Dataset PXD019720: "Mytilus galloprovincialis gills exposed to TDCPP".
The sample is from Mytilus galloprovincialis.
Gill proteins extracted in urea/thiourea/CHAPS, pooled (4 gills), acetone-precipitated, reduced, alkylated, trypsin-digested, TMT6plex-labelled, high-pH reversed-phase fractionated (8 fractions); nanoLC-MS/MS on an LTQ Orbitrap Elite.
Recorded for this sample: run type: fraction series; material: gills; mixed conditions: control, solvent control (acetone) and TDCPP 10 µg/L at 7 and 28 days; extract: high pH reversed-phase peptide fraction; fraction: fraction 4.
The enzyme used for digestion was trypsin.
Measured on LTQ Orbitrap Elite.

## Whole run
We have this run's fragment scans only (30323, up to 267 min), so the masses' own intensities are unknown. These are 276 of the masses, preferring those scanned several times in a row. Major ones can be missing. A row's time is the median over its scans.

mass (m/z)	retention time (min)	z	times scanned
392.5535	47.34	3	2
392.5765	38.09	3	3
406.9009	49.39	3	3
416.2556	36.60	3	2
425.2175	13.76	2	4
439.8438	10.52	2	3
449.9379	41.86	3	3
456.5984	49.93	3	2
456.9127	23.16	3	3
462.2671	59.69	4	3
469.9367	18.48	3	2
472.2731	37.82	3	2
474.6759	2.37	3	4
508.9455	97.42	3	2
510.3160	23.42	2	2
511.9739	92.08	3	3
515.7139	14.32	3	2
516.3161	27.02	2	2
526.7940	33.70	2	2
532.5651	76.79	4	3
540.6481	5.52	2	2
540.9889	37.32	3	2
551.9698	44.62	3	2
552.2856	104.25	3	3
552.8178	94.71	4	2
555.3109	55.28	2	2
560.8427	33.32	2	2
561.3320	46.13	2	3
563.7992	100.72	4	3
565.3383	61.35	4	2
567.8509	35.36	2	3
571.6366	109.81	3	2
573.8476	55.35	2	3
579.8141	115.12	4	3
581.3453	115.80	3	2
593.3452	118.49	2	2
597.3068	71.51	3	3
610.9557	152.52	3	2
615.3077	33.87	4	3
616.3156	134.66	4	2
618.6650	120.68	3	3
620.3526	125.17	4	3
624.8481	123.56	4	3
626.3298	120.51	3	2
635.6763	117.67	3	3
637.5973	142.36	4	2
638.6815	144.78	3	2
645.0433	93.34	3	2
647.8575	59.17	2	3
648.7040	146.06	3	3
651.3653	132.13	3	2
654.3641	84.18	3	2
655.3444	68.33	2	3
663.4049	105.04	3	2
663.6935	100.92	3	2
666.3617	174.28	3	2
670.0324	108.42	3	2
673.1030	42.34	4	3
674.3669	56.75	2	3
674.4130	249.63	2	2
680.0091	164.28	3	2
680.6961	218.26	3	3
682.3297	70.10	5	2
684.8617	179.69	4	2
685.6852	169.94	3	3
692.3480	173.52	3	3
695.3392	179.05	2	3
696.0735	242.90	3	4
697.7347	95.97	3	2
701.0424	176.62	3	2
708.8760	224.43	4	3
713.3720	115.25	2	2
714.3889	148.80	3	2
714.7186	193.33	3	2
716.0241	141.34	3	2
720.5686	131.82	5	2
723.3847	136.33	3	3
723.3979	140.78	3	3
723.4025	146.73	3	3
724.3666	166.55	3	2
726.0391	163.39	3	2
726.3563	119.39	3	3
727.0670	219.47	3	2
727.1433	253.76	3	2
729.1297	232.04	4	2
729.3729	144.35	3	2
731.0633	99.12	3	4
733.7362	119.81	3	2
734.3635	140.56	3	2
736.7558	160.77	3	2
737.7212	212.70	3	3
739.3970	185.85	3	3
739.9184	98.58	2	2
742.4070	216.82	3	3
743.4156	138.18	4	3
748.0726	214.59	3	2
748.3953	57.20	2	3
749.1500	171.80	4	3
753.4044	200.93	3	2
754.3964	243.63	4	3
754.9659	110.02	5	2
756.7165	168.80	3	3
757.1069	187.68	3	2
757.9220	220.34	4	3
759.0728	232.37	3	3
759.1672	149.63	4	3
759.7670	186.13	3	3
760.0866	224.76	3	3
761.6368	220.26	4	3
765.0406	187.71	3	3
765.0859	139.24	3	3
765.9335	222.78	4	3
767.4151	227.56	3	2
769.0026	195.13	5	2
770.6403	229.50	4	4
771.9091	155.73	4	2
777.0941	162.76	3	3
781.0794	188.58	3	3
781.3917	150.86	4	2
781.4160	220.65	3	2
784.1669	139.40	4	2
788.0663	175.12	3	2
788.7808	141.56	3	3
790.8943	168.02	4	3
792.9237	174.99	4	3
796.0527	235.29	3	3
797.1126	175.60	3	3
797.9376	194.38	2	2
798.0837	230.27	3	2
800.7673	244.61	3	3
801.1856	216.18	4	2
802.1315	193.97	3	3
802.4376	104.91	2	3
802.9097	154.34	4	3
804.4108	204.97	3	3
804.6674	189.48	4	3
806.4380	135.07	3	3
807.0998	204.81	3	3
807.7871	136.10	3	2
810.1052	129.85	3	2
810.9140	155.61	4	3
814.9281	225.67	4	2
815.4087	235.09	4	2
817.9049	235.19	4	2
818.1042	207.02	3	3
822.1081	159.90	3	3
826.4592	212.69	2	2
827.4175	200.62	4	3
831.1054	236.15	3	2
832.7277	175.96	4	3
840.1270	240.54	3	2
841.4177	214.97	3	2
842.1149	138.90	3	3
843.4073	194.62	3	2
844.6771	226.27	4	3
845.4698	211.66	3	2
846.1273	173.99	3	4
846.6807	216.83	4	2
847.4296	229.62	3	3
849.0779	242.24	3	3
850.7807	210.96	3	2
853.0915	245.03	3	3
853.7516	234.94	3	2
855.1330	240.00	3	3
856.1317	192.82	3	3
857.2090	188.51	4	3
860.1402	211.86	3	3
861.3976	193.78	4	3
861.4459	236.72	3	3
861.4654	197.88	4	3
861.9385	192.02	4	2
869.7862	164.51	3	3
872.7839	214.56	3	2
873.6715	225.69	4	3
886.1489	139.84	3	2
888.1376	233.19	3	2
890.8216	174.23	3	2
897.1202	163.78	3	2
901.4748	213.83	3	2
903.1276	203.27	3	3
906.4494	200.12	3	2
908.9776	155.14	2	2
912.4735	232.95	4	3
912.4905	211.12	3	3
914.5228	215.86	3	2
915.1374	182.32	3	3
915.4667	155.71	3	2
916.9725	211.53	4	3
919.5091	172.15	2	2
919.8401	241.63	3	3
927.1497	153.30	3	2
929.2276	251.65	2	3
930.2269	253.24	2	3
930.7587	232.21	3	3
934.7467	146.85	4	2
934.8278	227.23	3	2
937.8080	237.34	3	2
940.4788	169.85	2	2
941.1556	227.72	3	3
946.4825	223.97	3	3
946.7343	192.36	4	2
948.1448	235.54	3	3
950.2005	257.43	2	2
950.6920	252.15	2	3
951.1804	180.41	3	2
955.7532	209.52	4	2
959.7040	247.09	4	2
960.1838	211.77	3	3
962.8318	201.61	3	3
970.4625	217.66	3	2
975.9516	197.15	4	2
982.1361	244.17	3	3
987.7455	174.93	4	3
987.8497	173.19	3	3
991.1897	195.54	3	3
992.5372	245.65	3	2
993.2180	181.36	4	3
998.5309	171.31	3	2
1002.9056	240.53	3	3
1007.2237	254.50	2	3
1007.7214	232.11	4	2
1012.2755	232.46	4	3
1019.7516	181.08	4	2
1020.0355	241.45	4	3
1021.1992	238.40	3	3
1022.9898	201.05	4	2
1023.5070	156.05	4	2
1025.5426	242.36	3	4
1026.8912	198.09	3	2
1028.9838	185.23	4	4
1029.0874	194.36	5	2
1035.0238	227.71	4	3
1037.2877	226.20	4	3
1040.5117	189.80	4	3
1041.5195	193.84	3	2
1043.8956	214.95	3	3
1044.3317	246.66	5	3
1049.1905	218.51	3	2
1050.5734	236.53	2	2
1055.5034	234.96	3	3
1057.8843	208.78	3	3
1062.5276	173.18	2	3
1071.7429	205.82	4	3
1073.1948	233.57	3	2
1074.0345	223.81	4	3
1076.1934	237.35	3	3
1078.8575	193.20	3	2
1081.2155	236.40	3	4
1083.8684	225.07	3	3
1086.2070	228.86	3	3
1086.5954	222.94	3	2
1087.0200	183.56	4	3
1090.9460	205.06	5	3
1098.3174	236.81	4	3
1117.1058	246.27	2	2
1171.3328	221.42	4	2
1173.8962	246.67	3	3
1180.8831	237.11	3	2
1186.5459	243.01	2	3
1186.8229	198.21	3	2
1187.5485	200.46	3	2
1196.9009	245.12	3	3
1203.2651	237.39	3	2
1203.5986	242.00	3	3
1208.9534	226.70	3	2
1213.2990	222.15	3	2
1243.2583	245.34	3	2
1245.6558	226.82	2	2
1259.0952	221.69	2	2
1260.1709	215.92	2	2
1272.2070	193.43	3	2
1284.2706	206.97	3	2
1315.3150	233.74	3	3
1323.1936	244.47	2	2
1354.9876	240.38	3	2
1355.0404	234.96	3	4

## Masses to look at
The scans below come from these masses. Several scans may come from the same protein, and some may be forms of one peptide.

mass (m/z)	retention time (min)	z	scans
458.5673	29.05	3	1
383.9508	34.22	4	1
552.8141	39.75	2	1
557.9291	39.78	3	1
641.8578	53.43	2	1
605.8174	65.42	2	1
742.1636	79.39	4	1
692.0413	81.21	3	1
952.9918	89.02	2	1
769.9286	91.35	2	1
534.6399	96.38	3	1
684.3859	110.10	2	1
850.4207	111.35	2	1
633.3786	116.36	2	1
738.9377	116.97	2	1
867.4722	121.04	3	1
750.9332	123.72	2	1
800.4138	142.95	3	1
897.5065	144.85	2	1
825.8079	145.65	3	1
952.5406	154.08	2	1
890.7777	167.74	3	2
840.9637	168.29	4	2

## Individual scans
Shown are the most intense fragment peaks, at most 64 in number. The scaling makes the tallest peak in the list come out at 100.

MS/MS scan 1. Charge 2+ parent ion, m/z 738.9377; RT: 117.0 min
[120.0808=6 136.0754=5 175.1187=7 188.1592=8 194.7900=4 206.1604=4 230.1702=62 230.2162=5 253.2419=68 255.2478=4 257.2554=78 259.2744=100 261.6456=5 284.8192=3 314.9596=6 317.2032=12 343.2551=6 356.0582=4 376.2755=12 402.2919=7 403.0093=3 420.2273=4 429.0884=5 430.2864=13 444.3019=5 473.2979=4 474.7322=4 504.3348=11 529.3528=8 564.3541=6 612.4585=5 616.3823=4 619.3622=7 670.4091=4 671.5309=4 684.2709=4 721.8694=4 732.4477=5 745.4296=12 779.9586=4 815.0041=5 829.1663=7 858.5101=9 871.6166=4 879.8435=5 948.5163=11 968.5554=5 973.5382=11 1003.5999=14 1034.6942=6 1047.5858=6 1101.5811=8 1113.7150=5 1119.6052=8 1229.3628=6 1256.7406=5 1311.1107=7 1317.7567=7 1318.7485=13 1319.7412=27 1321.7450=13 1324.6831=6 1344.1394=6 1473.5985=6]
Proposed sequence: [TMT6plex]-SLVSEIDQK[TMT6plex]
Confidence: almost certain
Source protein: Cholesterol 24-hydroxylase (MGAL_10B074565, A0A8B6F7M3)
Peak labels: whole tag (230.17), b1 (317.20), y1 (376.28), a2 (402.29), b2 (430.29), y2 (504.33), b3 (529.35), b4 (616.38), y3 (619.36), y4 (732.45), b5 (745.43), b6 (858.51), y6 (948.52), b7 (973.54), y7 (1047.59), b8 (1101.58)

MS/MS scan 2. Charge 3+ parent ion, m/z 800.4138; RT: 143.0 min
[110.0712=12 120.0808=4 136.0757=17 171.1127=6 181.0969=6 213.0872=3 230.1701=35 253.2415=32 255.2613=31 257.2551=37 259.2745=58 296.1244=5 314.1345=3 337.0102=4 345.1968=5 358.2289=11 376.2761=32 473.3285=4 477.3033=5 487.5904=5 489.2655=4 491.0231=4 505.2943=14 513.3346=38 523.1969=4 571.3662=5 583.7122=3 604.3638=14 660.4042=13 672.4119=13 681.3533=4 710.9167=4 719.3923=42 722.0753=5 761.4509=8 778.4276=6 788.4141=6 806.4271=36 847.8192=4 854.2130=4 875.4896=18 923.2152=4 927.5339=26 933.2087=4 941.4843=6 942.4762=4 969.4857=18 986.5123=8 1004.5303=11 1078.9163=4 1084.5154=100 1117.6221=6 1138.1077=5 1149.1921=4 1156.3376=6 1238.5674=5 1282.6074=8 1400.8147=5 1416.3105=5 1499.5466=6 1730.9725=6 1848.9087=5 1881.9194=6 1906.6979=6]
Proposed sequence: [TMT6plex]-QFVDSYDPTIENTFHK[TMT6plex]
Confidence: almost certain
Source protein: Ras homolog enriched in brain (MGAL_10B022496, A0A8B6BFI8)
Peak labels: immonium H (110.07), immonium F (120.08), immonium Y (136.08), int(DP) (213.09), whole tag (230.17), int(DPT-H2O) (296.12), int(DPT) (314.13), b1 (358.23), y1 (376.28), a2 (477.30), b2 (505.29), y2 (513.33), b3 (604.36), y3 (660.40), b4 (719.39), y4 (761.45), a5 (778.43), b5-H2O (788.41), b5 (806.43), y5 (875.49), b6 (969.49), y6 (1004.53), b7 (1084.52), y7 (1117.62), b9 (1282.61)

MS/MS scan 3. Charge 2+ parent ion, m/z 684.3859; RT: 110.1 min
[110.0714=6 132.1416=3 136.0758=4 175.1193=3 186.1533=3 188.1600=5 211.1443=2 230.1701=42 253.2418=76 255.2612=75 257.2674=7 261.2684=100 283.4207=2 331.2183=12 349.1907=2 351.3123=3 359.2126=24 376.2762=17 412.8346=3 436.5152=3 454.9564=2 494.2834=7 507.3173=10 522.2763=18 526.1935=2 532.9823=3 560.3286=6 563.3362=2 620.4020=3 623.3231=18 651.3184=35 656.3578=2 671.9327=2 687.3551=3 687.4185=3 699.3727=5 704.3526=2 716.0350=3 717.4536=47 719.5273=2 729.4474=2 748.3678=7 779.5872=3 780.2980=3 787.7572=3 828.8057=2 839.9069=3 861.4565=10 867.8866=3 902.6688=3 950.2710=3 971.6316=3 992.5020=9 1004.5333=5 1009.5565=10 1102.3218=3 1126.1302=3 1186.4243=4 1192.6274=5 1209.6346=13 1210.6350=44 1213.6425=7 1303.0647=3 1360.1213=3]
Proposed sequence: [TMT6plex]-EYEPLMK[TMT6plex]
Confidence: almost certain
Source protein: Heat shock protein 90kDa beta (MGAL_10B072105, A0A8B6BR27)
Peak labels: immonium Y (136.08), whole tag (230.17), a1 (331.22), b1 (359.21), y1 (376.28), a2 (494.28), y2 (507.32), b2 (522.28), y3 (620.40), a3 (623.32), b3 (651.32), y4 (717.45), b4 (748.37), b5 (861.46), b6 (992.50), y6 (1009.56)

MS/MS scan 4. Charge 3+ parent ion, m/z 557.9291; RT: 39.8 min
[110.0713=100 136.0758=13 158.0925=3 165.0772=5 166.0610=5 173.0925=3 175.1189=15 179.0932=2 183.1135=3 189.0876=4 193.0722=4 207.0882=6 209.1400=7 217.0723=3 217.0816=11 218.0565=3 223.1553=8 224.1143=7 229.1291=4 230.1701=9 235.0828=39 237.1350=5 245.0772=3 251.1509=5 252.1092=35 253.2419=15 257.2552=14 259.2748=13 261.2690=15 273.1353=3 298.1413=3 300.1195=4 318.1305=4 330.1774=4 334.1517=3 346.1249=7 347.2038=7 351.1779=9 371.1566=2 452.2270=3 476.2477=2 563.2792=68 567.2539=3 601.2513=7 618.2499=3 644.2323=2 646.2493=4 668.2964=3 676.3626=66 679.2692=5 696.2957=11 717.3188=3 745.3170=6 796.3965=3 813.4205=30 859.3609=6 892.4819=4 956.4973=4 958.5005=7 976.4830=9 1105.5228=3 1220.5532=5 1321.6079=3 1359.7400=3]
Proposed sequence: NHVTDEYHISETAR
Confidence: almost certain
Source protein: Transglutaminase 1 (MGAL_10B017019, A0A8B6CK43)
Peak labels: immonium H (110.07), immonium Y (136.08), y1-NH3 (158.09), int(TA) (173.09), y1 (175.12), int(TD-CO) (189.09), int(HV-CO) (209.14), int(TD) (217.08), int(HI-CO) (223.16), a2 (224.11), y2-NH3 (229.13), b2-NH3 (235.08), int(HV) (237.14), int(DE) (245.08), int(HI) (251.15), b2 (252.11), y5-H2O 2+ (273.14), int(SET-H2O) (300.12), int(SET) (318.13), y3-NH3 (330.18), b3-NH3 (334.15), int(TDE) (346.12), y3 (347.20), b3 (351.18), b4 (452.23), y4 (476.25), y5 (563.28), b5 (567.25), a6 (668.30), y6 (676.36), b6-NH3 (679.27), b6 (696.30), y7-NH3 (796.40), y7 (813.42), b7 (859.36), y8 (976.48), y9 (1105.52), y10 (1220.55), y11 (1321.61)

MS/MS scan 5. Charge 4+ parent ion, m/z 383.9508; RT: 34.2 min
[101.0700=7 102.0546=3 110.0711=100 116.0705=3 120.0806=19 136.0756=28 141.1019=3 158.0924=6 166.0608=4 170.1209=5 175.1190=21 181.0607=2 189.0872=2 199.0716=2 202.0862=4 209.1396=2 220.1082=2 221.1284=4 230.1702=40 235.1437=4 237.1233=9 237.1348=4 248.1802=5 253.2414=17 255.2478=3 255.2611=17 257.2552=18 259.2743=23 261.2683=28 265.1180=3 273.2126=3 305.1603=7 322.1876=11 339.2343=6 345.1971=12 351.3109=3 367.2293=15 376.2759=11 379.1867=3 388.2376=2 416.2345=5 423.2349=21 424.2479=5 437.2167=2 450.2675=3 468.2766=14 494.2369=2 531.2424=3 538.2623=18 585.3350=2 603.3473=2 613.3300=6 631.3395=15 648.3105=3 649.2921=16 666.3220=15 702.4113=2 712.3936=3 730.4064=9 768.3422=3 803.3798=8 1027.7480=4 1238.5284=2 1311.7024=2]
Proposed sequence: [TMT6plex]-HTYVHQDTFR
Confidence: almost certain
Source protein: Transglutaminase 1 (MGAL_10B017019, A0A8B6CK43)
Peak labels: immonium Q (101.07), immonium H (110.07), immonium F (120.08), immonium Y (136.08), y1-NH3 (158.09), y1 (175.12), int(VH-CO) (209.14), whole tag (230.17), int(TY-CO) (237.12), int(VH) (237.13), int(TY) (265.12), y2-NH3 (305.16), y2 (322.19), a1 (339.23), b1 (367.23), y3 (423.23), b2-H2O (450.27), b2 (468.28), y4 (538.26), a3 (603.35), b3-H2O (613.33), b3 (631.34), y5-H2O (648.31), y5-NH3 (649.29), y5 (666.32), a4 (702.41), b4-H2O (712.39), b4 (730.41), y6 (803.38)

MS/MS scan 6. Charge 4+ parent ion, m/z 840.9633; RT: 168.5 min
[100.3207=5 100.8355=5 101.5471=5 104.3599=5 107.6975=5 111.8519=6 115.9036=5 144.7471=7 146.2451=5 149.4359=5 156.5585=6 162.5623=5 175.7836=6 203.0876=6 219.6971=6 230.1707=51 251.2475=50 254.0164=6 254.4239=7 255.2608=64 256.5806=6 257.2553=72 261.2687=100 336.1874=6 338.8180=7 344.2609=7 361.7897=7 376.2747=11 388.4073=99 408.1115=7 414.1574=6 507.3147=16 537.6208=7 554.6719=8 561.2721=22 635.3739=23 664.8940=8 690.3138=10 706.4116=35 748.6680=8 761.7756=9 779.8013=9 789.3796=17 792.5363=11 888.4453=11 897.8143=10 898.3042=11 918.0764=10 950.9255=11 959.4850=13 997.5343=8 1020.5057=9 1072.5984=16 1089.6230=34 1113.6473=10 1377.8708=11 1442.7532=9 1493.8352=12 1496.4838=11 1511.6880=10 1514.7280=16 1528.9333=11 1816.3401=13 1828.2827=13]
Proposed sequence: [TMT6plex]-TDDEVVAREEEAIK[TMT6plex]LDGLNVAQMK[TMT6plex]
Confidence: highly likely
Source protein: Heat shock protein 90kDa beta (MGAL_10B072105, A0A8B6BR27)
Peak labels: whole tag (230.17), y1 (376.27), y2 (507.31), b3 (561.27), y3 (635.37), b4 (690.31), y4 (706.41), b5 (789.38), b6 (888.45), b7 (959.49), y8-NH3 (1072.60), y8 (1089.62)

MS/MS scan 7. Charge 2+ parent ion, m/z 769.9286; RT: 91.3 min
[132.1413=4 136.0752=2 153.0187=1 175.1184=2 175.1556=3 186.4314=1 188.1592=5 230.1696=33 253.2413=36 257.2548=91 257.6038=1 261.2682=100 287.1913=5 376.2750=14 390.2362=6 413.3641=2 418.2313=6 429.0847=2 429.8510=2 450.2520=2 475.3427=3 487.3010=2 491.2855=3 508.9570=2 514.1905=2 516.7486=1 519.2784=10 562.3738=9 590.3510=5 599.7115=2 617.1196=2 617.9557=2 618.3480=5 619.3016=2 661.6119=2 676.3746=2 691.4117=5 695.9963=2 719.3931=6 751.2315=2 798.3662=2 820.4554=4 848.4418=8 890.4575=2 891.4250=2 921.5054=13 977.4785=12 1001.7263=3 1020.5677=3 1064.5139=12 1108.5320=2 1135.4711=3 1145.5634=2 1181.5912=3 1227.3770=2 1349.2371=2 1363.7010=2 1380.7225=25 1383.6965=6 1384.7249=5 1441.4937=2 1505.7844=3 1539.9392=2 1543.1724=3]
Proposed sequence: [TMT6plex]-GMTVTEESVK[TMT6plex]
Confidence: almost certain
Source protein: Apextrin C-terminal domain-containing protein (MGAL_10B070013, A0A8B6EE30)
Peak labels: whole tag (230.17), b1 (287.19), y1 (376.28), a2 (390.24), b2 (418.23), y2 (475.34), a3 (491.29), b3 (519.28), y3 (562.37), a4 (590.35), b4 (618.35), y4 (691.41), b5 (719.39), y5 (820.46), b6 (848.44), y6 (921.51), b7 (977.48), y7 (1020.57), b8 (1064.51), b9-H2O (1145.56)

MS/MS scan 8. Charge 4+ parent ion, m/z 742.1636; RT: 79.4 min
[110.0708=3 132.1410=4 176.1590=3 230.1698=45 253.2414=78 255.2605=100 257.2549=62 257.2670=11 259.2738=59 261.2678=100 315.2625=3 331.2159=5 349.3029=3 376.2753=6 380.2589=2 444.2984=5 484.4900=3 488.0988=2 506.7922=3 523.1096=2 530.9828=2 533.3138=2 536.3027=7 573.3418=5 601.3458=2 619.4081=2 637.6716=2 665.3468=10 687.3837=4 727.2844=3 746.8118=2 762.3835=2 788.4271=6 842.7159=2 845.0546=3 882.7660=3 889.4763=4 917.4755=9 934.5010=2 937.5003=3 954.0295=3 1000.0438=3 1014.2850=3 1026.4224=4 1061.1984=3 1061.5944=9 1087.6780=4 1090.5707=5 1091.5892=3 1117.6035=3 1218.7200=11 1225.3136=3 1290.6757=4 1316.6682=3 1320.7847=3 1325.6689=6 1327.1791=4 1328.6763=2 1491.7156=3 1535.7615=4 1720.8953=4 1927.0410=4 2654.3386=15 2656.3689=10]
Proposed sequence: [TMT6plex]-TLENTEK[TMT6plex]NEETPVK[TMT6plex]EC[Carbamidomethyl]K[TMT6plex]
Confidence: highly likely
Source protein: peptidylprolyl isomerase (MGAL_10B030930, A0A8B6EEC5)
Peak labels: whole tag (230.17), b1 (331.22), y1 (376.28), b2 (444.30), y2 (536.30), b3 (573.34), y6-NH3 2+ (601.35), y3 (665.35), b4 (687.38), b5 (788.43), a6 (889.48), b6 (917.48), y6 (1218.72)

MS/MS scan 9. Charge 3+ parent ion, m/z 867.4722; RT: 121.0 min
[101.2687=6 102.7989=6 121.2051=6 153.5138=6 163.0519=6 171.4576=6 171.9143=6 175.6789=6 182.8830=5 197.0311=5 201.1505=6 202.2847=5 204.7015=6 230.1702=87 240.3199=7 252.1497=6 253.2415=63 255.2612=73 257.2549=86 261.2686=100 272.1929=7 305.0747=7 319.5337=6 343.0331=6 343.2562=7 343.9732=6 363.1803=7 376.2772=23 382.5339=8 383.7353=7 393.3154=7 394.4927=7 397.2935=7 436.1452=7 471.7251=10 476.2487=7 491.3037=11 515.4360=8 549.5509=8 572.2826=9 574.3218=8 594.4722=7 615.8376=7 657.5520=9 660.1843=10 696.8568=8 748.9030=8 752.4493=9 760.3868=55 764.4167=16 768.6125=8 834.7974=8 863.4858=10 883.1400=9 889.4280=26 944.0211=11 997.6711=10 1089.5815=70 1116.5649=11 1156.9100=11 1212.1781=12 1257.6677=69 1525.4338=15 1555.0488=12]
Proposed sequence: [TMT6plex]-LC[Carbamidomethyl]AADEPK[TMT6plex]PAPEVC[Carbamidomethyl]IDK[TMT6plex]
Confidence: almost certain
Source protein: Collagen, type VI, alpha (MGAL_10B046108, A0A8B6EL31)
Peak labels: whole tag (230.17), b1 (343.26), y1 (376.28), y2 (491.30), b3 (574.32), b5 (760.39), y4 (764.42), y5 (863.49), b6 (889.43), y7 (1089.58), y9 (1257.67)

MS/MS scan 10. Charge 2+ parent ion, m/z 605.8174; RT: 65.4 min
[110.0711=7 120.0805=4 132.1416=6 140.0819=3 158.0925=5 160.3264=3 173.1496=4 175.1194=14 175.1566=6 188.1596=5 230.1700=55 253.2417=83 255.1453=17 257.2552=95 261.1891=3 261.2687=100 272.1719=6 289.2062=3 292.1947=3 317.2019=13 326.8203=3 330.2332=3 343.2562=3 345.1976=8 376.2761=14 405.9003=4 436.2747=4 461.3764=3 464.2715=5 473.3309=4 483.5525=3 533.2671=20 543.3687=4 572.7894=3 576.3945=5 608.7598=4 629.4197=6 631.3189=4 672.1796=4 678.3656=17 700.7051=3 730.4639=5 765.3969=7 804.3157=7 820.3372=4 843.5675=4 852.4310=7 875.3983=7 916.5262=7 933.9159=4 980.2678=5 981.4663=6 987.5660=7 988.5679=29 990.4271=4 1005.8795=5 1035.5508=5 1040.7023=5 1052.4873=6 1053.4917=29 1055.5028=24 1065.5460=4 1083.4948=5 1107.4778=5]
Proposed sequence: [TMT6plex]-SFVDSSSPR
Confidence: almost certain
Source protein: Nuclear receptor subfamily 1 group F member 4 (MGAL_10B093835, A0A8B6HRP9)
Peak labels: immonium F (120.08), y1-NH3 (158.09), y1 (175.12), whole tag (230.17), y2-NH3 (255.15), y2 (272.17), a1 (289.21), b1 (317.20), a2 (436.27), b2 (464.27), y5 (533.27), b4 (678.37), b5 (765.40), b6 (852.43)

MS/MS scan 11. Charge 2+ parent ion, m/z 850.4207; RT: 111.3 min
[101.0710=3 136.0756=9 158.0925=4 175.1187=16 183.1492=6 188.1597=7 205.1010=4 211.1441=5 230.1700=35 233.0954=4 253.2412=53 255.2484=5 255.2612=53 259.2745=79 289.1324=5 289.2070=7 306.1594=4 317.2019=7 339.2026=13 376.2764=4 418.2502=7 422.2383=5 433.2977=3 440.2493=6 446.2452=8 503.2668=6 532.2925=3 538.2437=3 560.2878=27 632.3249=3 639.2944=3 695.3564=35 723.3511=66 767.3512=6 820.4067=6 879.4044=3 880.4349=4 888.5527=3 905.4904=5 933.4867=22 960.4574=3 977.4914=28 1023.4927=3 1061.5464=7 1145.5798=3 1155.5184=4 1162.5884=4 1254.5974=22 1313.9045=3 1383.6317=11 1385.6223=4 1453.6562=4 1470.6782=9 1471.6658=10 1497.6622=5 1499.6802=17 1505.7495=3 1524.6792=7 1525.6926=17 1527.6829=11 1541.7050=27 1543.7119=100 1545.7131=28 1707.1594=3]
Proposed sequence: [TMT6plex]-SEGGYPIQTMTMR
Confidence: almost certain
Source protein: Blast:Synaptogenesis protein syg-2 (MGAL_10B094531, A0A8B6EGX5)
Peak labels: immonium Q (101.07), immonium Y (136.08), y1-NH3 (158.09), y1 (175.12), whole tag (230.17), y2-NH3 (289.13), a1 (289.21), y2 (306.16), b1 (317.20), int(PIQ) (339.20), a2 (418.25), int(PIQT) (440.25), b2 (446.25), b3 (503.27), a4 (532.29), y4 (538.24), b4 (560.29), y5 (639.29), a5 (695.36), b5 (723.35), y6 (767.35), b6 (820.41), y7 (880.43), a7 (905.49), b7 (933.49), y8-NH3 (960.46), y8 (977.49), b8 (1061.55), b9-NH3 (1145.58), b9 (1162.59), y11 (1254.60), y12 (1383.63)

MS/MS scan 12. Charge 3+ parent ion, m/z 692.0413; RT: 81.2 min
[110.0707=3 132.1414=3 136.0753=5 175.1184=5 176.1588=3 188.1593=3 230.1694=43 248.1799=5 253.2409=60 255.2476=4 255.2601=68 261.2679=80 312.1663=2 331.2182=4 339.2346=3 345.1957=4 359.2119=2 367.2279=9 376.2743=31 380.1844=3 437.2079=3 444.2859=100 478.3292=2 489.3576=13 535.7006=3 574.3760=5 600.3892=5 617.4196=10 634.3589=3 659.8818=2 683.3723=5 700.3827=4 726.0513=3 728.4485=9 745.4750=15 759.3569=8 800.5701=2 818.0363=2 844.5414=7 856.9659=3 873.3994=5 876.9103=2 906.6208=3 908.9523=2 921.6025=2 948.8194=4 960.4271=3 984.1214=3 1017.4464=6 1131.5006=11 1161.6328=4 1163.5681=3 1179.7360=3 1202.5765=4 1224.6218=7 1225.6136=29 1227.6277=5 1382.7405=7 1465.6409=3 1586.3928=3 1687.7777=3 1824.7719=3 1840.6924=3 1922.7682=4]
Proposed sequence: [TMT6plex]-HYNDNSGNVVQQIK[TMT6plex]
Confidence: almost certain
Source protein: Uncharacterized protein (MGAL_10B036993, A0A8B6DG08)
Peak labels: immonium H (110.07), immonium Y (136.08), whole tag (230.17), a1 (339.23), b1 (367.23), y1 (376.27), b4 2+ (380.18), b5 2+ (437.21), y2 (489.36), y3-NH3 (600.39), y3 (617.42), y4-NH3 (728.45), y4 (745.48), b4 (759.36), y5 (844.54), b5 (873.40), b6 (960.43), b7 (1017.45), b8 (1131.50)

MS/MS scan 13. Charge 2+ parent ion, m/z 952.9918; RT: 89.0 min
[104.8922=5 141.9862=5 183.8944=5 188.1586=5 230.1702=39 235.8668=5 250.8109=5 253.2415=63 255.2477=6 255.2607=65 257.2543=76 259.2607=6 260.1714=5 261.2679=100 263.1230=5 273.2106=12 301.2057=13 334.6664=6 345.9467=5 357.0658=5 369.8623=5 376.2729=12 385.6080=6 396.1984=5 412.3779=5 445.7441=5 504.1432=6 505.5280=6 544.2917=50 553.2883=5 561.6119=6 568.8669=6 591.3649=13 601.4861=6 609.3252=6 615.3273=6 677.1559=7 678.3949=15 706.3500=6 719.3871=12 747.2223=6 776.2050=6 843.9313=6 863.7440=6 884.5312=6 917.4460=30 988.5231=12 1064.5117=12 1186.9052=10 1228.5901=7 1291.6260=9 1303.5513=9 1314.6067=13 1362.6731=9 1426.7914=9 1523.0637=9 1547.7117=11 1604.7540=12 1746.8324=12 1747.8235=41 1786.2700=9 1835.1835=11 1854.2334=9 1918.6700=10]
Proposed sequence: [TMT6plex]-AQDASQSFYSSQK[TMT6plex]
Confidence: almost certain
Source protein: Heat shock protein 90kDa beta (MGAL_10B072105, A0A8B6BR27)
Peak labels: whole tag (230.17), a1 (273.21), b1 (301.21), y1 (376.27), b3 (544.29), y3 (591.36), b4 (615.33), y4 (678.39), b7 (917.45), y6 (988.52), b8 (1064.51), b10 (1314.61), y12 (1604.75)

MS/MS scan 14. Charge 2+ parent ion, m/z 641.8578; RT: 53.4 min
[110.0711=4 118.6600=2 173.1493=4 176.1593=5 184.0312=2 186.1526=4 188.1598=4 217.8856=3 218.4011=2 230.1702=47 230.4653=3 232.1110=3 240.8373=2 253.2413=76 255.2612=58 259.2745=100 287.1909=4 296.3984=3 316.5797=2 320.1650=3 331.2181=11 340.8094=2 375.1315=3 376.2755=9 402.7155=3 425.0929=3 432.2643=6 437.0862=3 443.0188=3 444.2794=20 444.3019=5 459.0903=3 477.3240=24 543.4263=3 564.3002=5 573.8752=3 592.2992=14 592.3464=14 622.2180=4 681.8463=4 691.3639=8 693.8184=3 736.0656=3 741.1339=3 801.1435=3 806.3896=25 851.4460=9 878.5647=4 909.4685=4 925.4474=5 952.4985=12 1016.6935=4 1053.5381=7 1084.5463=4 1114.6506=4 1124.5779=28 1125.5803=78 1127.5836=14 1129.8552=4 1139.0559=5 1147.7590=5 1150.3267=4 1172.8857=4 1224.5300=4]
Proposed sequence: [TMT6plex]-TTC[Carbamidomethyl]VDTK[TMT6plex]
Confidence: almost certain
Source protein: Ras-related protein Rab-6A (MGAL_10B019254, A0A8B6CTB8)
Peak labels: whole tag (230.17), b1 (331.22), y1 (376.28), b2 (432.26), y2 (477.32), a3 (564.30), b3 (592.30), y3 (592.35), b4 (691.36), b5 (806.39), y5 (851.45), y6 (952.50)

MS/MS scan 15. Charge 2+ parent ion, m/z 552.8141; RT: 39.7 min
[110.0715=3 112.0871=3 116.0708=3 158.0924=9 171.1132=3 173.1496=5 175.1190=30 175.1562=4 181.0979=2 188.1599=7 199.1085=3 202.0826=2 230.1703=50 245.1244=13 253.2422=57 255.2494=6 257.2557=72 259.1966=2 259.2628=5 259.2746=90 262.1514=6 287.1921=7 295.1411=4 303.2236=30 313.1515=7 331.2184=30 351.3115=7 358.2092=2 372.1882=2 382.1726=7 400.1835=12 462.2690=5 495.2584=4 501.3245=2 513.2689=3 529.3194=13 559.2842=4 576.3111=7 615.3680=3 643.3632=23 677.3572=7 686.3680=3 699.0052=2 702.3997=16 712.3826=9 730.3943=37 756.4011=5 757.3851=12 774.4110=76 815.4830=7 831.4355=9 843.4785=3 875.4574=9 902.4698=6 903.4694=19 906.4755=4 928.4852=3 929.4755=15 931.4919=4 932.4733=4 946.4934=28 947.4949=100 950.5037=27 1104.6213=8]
Proposed sequence: [TMT6plex]-TPTNSISR
Confidence: almost certain
Source protein: Transglutaminase 1 (MGAL_10B017019, A0A8B6CK43)
Peak labels: immonium R-NH3 (112.09), y1-NH3 (158.09), y1 (175.12), whole tag (230.17), y2-NH3 (245.12), y2 (262.15), int(PTN-H2O) (295.14), a1 (303.22), int(PTN) (313.15), b1 (331.22), y3-NH3 (358.21), int(PTNS) (400.18), y4 (462.27), a3 (501.32), int(PTNSI) (513.27), b3 (529.32), y5-NH3 (559.28), y5 (576.31), a4 (615.37), b4 (643.36), y6 (677.36), a5 (702.40), b5-H2O (712.38), b5 (730.39), y7-H2O (756.40), y7-NH3 (757.39), y7 (774.41), a6 (815.48), b6 (843.48), precursor (1104.62)

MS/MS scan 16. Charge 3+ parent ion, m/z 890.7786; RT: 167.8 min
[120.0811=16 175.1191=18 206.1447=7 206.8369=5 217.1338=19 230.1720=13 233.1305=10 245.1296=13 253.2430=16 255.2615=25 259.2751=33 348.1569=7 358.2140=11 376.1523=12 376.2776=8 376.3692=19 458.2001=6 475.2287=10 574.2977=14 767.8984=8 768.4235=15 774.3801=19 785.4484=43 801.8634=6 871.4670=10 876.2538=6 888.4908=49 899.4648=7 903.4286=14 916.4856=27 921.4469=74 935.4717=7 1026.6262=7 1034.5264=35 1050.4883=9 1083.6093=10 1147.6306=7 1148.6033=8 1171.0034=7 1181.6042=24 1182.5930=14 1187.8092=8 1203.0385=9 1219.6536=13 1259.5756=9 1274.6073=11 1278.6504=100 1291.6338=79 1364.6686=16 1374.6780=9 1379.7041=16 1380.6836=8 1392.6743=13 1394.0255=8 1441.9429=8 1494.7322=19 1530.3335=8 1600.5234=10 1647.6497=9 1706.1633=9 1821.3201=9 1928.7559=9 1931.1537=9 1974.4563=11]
Proposed sequence: [TMT6plex]-RGEVNMPYDTPFIFAEVNADR
Confidence: almost certain
Source protein: Transglutaminase 1 (MGAL_10B017019, A0A8B6CK43)
Peak labels: immonium F (120.08), y1 (175.12), int(PF-CO) (217.13), whole tag (230.17), int(PF) (245.13), int(FAE) (348.16), int(PFI) (358.21), int(PYD) (376.15), y4-NH3 (458.20), y4 (475.23), y5 (574.30), b5-NH3 (768.42), y7 (774.38), b5 (785.45), a6 (888.49), b6-NH3 (899.46), y8-H2O (903.43), b6 (916.49), y8 (921.45), y9 (1034.53), y10 (1181.60), b19-NH3 2+ (1182.59), b9-NH3 (1274.61), y11 (1278.65), b9 (1291.63), b10-H2O (1374.68), y12 (1379.70), b10 (1392.67), y13 (1494.73)

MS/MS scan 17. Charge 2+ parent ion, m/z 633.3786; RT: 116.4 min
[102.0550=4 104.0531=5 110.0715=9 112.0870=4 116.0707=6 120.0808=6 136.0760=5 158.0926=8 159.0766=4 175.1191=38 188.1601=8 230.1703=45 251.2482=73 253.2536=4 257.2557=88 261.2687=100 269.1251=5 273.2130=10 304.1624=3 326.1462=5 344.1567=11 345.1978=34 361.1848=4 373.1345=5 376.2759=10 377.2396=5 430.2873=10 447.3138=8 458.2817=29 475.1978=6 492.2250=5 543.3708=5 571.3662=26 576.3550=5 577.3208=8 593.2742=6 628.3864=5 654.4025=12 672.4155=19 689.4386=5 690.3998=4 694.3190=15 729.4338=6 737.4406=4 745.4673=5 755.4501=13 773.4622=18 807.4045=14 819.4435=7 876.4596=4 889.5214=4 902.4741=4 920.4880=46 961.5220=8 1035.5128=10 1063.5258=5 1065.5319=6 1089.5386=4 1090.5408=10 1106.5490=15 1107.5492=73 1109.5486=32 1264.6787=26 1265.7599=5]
Proposed sequence: [TMT6plex]-FAEIEAK[TMT6plex]
Confidence: more likely than not
Source protein: Cholesterol 24-hydroxylase (MGAL_10B074565, A0A8B6F7M3), if the peptide is right
Peak labels: immonium E (102.06), immonium F (120.08), whole tag (230.17), y1 (376.28), b1 (377.24), y2-NH3 (430.29), y2 (447.31), y3 (576.36), b3 (577.32), y4-NH3 (672.42), y4 (689.44), b4 (690.40), b5 (819.44), y6 (889.52)
Probable co-eluting peptide: [TMT6plex]-DLLTTMGER/2 at m/z 632.84, with y1 (175.12), y2 (304.16), y3 (361.18), b2 (458.28), y4 (492.23), b3 (571.37), y5 (593.27), y6 (694.32), b5 (773.46), y7 (807.40), y8 (920.49), b7 (961.52)

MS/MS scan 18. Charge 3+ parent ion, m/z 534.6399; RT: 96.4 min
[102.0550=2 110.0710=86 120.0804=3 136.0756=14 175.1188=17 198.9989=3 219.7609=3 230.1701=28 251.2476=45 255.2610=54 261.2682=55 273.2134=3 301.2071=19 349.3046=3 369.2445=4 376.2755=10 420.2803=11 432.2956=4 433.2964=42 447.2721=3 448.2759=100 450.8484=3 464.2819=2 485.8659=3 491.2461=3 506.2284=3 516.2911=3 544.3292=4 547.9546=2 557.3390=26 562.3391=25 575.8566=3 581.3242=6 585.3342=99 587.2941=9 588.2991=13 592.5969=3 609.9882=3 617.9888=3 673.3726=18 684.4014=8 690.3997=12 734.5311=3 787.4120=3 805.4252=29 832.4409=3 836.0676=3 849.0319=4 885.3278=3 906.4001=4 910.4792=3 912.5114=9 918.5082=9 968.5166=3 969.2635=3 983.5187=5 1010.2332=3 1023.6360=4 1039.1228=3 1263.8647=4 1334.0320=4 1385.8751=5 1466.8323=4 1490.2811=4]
Proposed sequence: [TMT6plex]-AFHVLDQEGK[TMT6plex]
Confidence: almost certain
Source protein: EF-hand domain-containing protein (MGAL_10B084533, A0A8B6ETD0)
Peak labels: immonium E (102.06), immonium H (110.07), immonium F (120.08), whole tag (230.17), a1 (273.21), b1 (301.21), y1 (376.28), a2 (420.28), y2 (433.30), b2 (448.28), y3-H2O (544.33), a3 (557.34), y3 (562.34), b3 (585.33), y4-NH3 (673.37), b4 (684.40), y4 (690.40), y5-H2O (787.41), y5 (805.43), b6 (912.51), y6 (918.51)

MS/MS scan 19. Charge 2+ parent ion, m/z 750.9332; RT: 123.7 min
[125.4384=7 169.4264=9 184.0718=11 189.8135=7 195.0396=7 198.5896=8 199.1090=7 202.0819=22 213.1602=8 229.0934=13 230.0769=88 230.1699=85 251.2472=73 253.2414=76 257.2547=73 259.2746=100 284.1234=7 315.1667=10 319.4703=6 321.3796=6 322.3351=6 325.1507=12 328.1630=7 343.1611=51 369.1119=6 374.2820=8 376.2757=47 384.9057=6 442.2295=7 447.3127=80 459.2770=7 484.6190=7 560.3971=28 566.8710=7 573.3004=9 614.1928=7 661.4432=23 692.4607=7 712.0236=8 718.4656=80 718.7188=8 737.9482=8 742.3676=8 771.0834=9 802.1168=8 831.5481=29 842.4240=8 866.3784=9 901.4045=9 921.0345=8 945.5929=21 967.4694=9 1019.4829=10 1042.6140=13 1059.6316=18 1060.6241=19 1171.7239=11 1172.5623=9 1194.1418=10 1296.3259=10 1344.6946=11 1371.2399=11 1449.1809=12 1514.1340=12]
Proposed sequence: NDLVNNLGTIAK[TMT6plex]
Confidence: almost certain
Source protein: Heat shock protein 90kDa beta (MGAL_10B072105, A0A8B6BR27)
Peak labels: a2 (202.08), int(LV) (213.16), int(NN) (229.09), b2 (230.08), whole tag (230.17), a3 (315.17), b3-H2O (325.15), int(VNN) (328.16), b3 (343.16), y1 (376.28), b4 (442.23), y2 (447.31), y3 (560.40), y4 (661.44), y5 (718.47), y6 (831.55), y7 (945.59), y8-NH3 (1042.61), y8 (1059.63)

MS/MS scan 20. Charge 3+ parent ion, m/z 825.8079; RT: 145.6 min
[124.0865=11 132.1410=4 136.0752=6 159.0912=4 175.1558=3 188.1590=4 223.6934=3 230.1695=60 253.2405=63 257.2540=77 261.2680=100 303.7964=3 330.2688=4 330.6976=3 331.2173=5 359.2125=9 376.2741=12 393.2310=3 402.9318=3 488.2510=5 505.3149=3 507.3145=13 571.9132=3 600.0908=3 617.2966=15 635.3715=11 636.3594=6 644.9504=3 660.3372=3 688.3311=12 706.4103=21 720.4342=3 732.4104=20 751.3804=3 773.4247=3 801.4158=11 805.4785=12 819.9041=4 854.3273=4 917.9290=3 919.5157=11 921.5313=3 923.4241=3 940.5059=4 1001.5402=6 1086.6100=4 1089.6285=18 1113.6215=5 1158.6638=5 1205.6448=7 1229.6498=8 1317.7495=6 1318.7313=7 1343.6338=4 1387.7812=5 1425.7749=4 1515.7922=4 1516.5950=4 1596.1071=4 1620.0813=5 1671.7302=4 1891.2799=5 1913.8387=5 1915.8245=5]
Against scan 6, this peptide measures about 885.42 Da lighter. The peaks in common include scan 6's y1, y2, y3, y4 and y8.
Proposed sequence: [TMT6plex]-EEEAIK[TMT6plex]LDGLNVAQMK[TMT6plex]
Confidence: almost certain
Source protein: Heat shock protein 90kDa beta (MGAL_10B072105, A0A8B6BR27)
Peak labels: whole tag (230.17), a1 (331.22), b1 (359.21), y1 (376.27), b2 (488.25), y2 (507.31), b3 (617.30), y3 (635.37), a4 (660.34), b4 (688.33), y4 (706.41), a5 (773.42), b5 (801.42), y5 (805.48), y6 (919.52), y8 (1089.63), b6 (1158.66), y10 (1317.75)

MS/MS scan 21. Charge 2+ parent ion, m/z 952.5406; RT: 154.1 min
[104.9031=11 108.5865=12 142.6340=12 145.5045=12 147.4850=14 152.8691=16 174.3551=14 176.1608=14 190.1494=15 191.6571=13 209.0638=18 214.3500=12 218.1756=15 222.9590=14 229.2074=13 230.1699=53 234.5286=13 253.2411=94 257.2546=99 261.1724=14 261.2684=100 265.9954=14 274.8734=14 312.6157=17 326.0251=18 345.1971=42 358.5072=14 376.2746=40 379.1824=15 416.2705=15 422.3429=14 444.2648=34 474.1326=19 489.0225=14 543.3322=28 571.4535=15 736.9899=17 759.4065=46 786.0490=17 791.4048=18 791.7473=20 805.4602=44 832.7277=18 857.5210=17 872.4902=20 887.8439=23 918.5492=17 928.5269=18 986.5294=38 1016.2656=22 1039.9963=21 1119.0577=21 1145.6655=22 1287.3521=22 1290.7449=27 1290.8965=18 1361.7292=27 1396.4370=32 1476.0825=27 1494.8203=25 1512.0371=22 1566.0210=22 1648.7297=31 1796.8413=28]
Proposed sequence: [TMT6plex]-DVVSELNIGSGIDK[TMT6plex]
Confidence: almost certain
Source protein: Collagen, type VI, alpha (MGAL_10B046108, A0A8B6EL31)
Peak labels: whole tag (230.17), b1 (345.20), y1 (376.27), a2 (416.27), b2 (444.26), b3 (543.33), b5 (759.41), y6 (805.46), b6 (872.49), y7 (918.55), b7 (986.53), y9 (1145.67)

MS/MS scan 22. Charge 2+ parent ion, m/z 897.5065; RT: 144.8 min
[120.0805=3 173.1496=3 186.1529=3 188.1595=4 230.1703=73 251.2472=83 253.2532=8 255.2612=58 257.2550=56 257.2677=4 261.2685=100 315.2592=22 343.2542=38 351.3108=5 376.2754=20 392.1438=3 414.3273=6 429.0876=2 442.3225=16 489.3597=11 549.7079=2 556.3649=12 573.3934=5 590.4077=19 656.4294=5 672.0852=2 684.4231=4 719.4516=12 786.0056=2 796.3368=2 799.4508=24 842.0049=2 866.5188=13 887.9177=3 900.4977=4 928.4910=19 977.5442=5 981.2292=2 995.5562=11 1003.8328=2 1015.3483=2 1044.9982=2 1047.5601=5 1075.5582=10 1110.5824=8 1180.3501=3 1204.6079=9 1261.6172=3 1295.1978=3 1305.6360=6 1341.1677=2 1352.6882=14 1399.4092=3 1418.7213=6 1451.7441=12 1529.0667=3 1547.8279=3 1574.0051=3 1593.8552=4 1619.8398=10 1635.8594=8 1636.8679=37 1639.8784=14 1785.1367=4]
Proposed sequence: [TMT6plex]-LVNQDEFETLK[TMT6plex]
Confidence: more likely than not
Peak labels: immonium F (120.08), whole tag (230.17), a1 (315.26), b1 (343.25), y1 (376.28), int(DEF) (392.14), a2 (414.33), b2 (442.32), y2 (489.36), b3 (556.36), y3 (590.41), a4 (656.43), b4 (684.42), y4 (719.45), b5 (799.45), y5 (866.52), a6 (900.50), b6 (928.49), y6-H2O (977.54), y6 (995.56), a7 (1047.56), b7 (1075.56), y7 (1110.58), b8 (1204.61), y9 (1352.69), y10 (1451.74)

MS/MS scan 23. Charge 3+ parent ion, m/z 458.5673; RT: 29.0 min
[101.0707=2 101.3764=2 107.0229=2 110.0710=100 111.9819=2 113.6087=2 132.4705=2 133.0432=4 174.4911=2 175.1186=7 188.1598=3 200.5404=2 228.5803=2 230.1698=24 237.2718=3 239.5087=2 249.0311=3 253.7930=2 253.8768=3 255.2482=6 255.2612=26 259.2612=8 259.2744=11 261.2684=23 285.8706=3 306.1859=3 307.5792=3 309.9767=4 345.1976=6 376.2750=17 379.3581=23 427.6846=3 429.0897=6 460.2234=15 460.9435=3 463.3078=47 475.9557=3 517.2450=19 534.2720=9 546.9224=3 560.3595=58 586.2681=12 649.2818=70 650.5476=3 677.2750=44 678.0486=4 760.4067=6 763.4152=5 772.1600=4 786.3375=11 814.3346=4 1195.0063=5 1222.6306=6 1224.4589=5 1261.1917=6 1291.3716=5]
Proposed sequence: [TMT6plex]-DDGC[Carbamidomethyl]HPSK[TMT6plex]
Confidence: almost certain
Source protein: Apextrin C-terminal domain-containing protein (MGAL_10B070013, A0A8B6EE30)
Peak labels: immonium H (110.07), immonium C(cam) (133.04), whole tag (230.17), b1 (345.20), y1 (376.28), b2 (460.22), y2 (463.31), b3 (517.25), y3 (560.36), a4 (649.28), b4 (677.28), a5 (786.34), b5 (814.33)

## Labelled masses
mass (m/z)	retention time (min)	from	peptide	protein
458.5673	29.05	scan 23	[TMT6plex]-DDGC[Carbamidomethyl]HPSK[TMT6plex]	Apextrin C-terminal domain-containing protein (A0A8B6EE30)
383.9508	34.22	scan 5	[TMT6plex]-HTYVHQDTFR	Transglutaminase 1 (A0A8B6CK43)
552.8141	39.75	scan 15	[TMT6plex]-TPTNSISR	Transglutaminase 1 (A0A8B6CK43)
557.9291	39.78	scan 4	NHVTDEYHISETAR	Transglutaminase 1 (A0A8B6CK43)
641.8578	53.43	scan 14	[TMT6plex]-TTC[Carbamidomethyl]VDTK[TMT6plex]	Ras-related protein Rab-6A (A0A8B6CTB8)
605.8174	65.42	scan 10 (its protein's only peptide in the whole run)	[TMT6plex]-SFVDSSSPR	Nuclear receptor subfamily 1 group F member 4 (A0A8B6HRP9) (rests on one peptide)
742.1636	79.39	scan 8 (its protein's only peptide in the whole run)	[TMT6plex]-TLENTEK[TMT6plex]NEETPVK[TMT6plex]EC[Carbamidomethyl]K[TMT6plex]	peptidylprolyl isomerase (A0A8B6EEC5) (rests on one peptide)
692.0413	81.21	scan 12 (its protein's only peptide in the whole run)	[TMT6plex]-HYNDNSGNVVQQIK[TMT6plex]	Uncharacterized protein (A0A8B6DG08) (rests on one peptide)
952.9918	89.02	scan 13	[TMT6plex]-AQDASQSFYSSQK[TMT6plex]	Heat shock protein 90kDa beta (A0A8B6BR27)
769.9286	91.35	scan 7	[TMT6plex]-GMTVTEESVK[TMT6plex]	Apextrin C-terminal domain-containing protein (A0A8B6EE30)
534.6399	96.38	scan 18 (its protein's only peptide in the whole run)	[TMT6plex]-AFHVLDQEGK[TMT6plex]	EF-hand domain-containing protein (A0A8B6ETD0) (rests on one peptide)
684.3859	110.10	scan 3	[TMT6plex]-EYEPLMK[TMT6plex]	Heat shock protein 90kDa beta (A0A8B6BR27)
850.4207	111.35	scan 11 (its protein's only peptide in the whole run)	[TMT6plex]-SEGGYPIQTMTMR	Blast:Synaptogenesis protein syg-2 (A0A8B6EGX5) (rests on one peptide)
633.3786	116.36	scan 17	[TMT6plex]-FAEIEAK[TMT6plex] (uncertain)	Cholesterol 24-hydroxylase (A0A8B6F7M3), if the peptide is right
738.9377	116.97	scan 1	[TMT6plex]-SLVSEIDQK[TMT6plex]	Cholesterol 24-hydroxylase (A0A8B6F7M3)
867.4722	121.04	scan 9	[TMT6plex]-LC[Carbamidomethyl]AADEPK[TMT6plex]PAPEVC[Carbamidomethyl]IDK[TMT6plex]	Collagen, type VI, alpha (A0A8B6EL31)
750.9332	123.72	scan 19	NDLVNNLGTIAK[TMT6plex]	Heat shock protein 90kDa beta (A0A8B6BR27)
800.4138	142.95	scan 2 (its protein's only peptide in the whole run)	[TMT6plex]-QFVDSYDPTIENTFHK[TMT6plex]	Ras homolog enriched in brain (A0A8B6BFI8) (rests on one peptide)
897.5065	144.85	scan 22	[TMT6plex]-LVNQDEFETLK[TMT6plex] (uncertain)	-
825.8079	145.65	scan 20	[TMT6plex]-EEEAIK[TMT6plex]LDGLNVAQMK[TMT6plex]	Heat shock protein 90kDa beta (A0A8B6BR27)
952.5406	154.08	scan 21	[TMT6plex]-DVVSELNIGSGIDK[TMT6plex]	Collagen, type VI, alpha (A0A8B6EL31)
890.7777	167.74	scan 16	[TMT6plex]-RGEVNMPYDTPFIFAEVNADR	Transglutaminase 1 (A0A8B6CK43)
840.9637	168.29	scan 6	[TMT6plex]-TDDEVVAREEEAIK[TMT6plex]LDGLNVAQMK[TMT6plex]	Heat shock protein 90kDa beta (A0A8B6BR27)

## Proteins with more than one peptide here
- Scans 3, 6, 13, 19 and 20: 5 peptides of Heat shock protein 90kDa beta (MGAL_10B072105, A0A8B6BR27). These scans cover residues 48-71, 161-172, 622-628 and 678-690 of its 1209 residues.
- Scans 4, 5, 15 and 16: 4 peptides of Transglutaminase 1 (MGAL_10B017019, A0A8B6CK43). These scans cover residues 23-30, 91-104, 370-390 and 578-587 of its 688 residues.
- Scans 7 and 23: 2 peptides of Apextrin C-terminal domain-containing protein (MGAL_10B070013, A0A8B6EE30). These scans cover residues 174-183 and 195-202 of its 214 residues.
- Scans 9 and 21: 2 peptides of Collagen, type VI, alpha (MGAL_10B046108, A0A8B6EL31). These scans cover residues 41-54 and 630-646 of its 913 residues.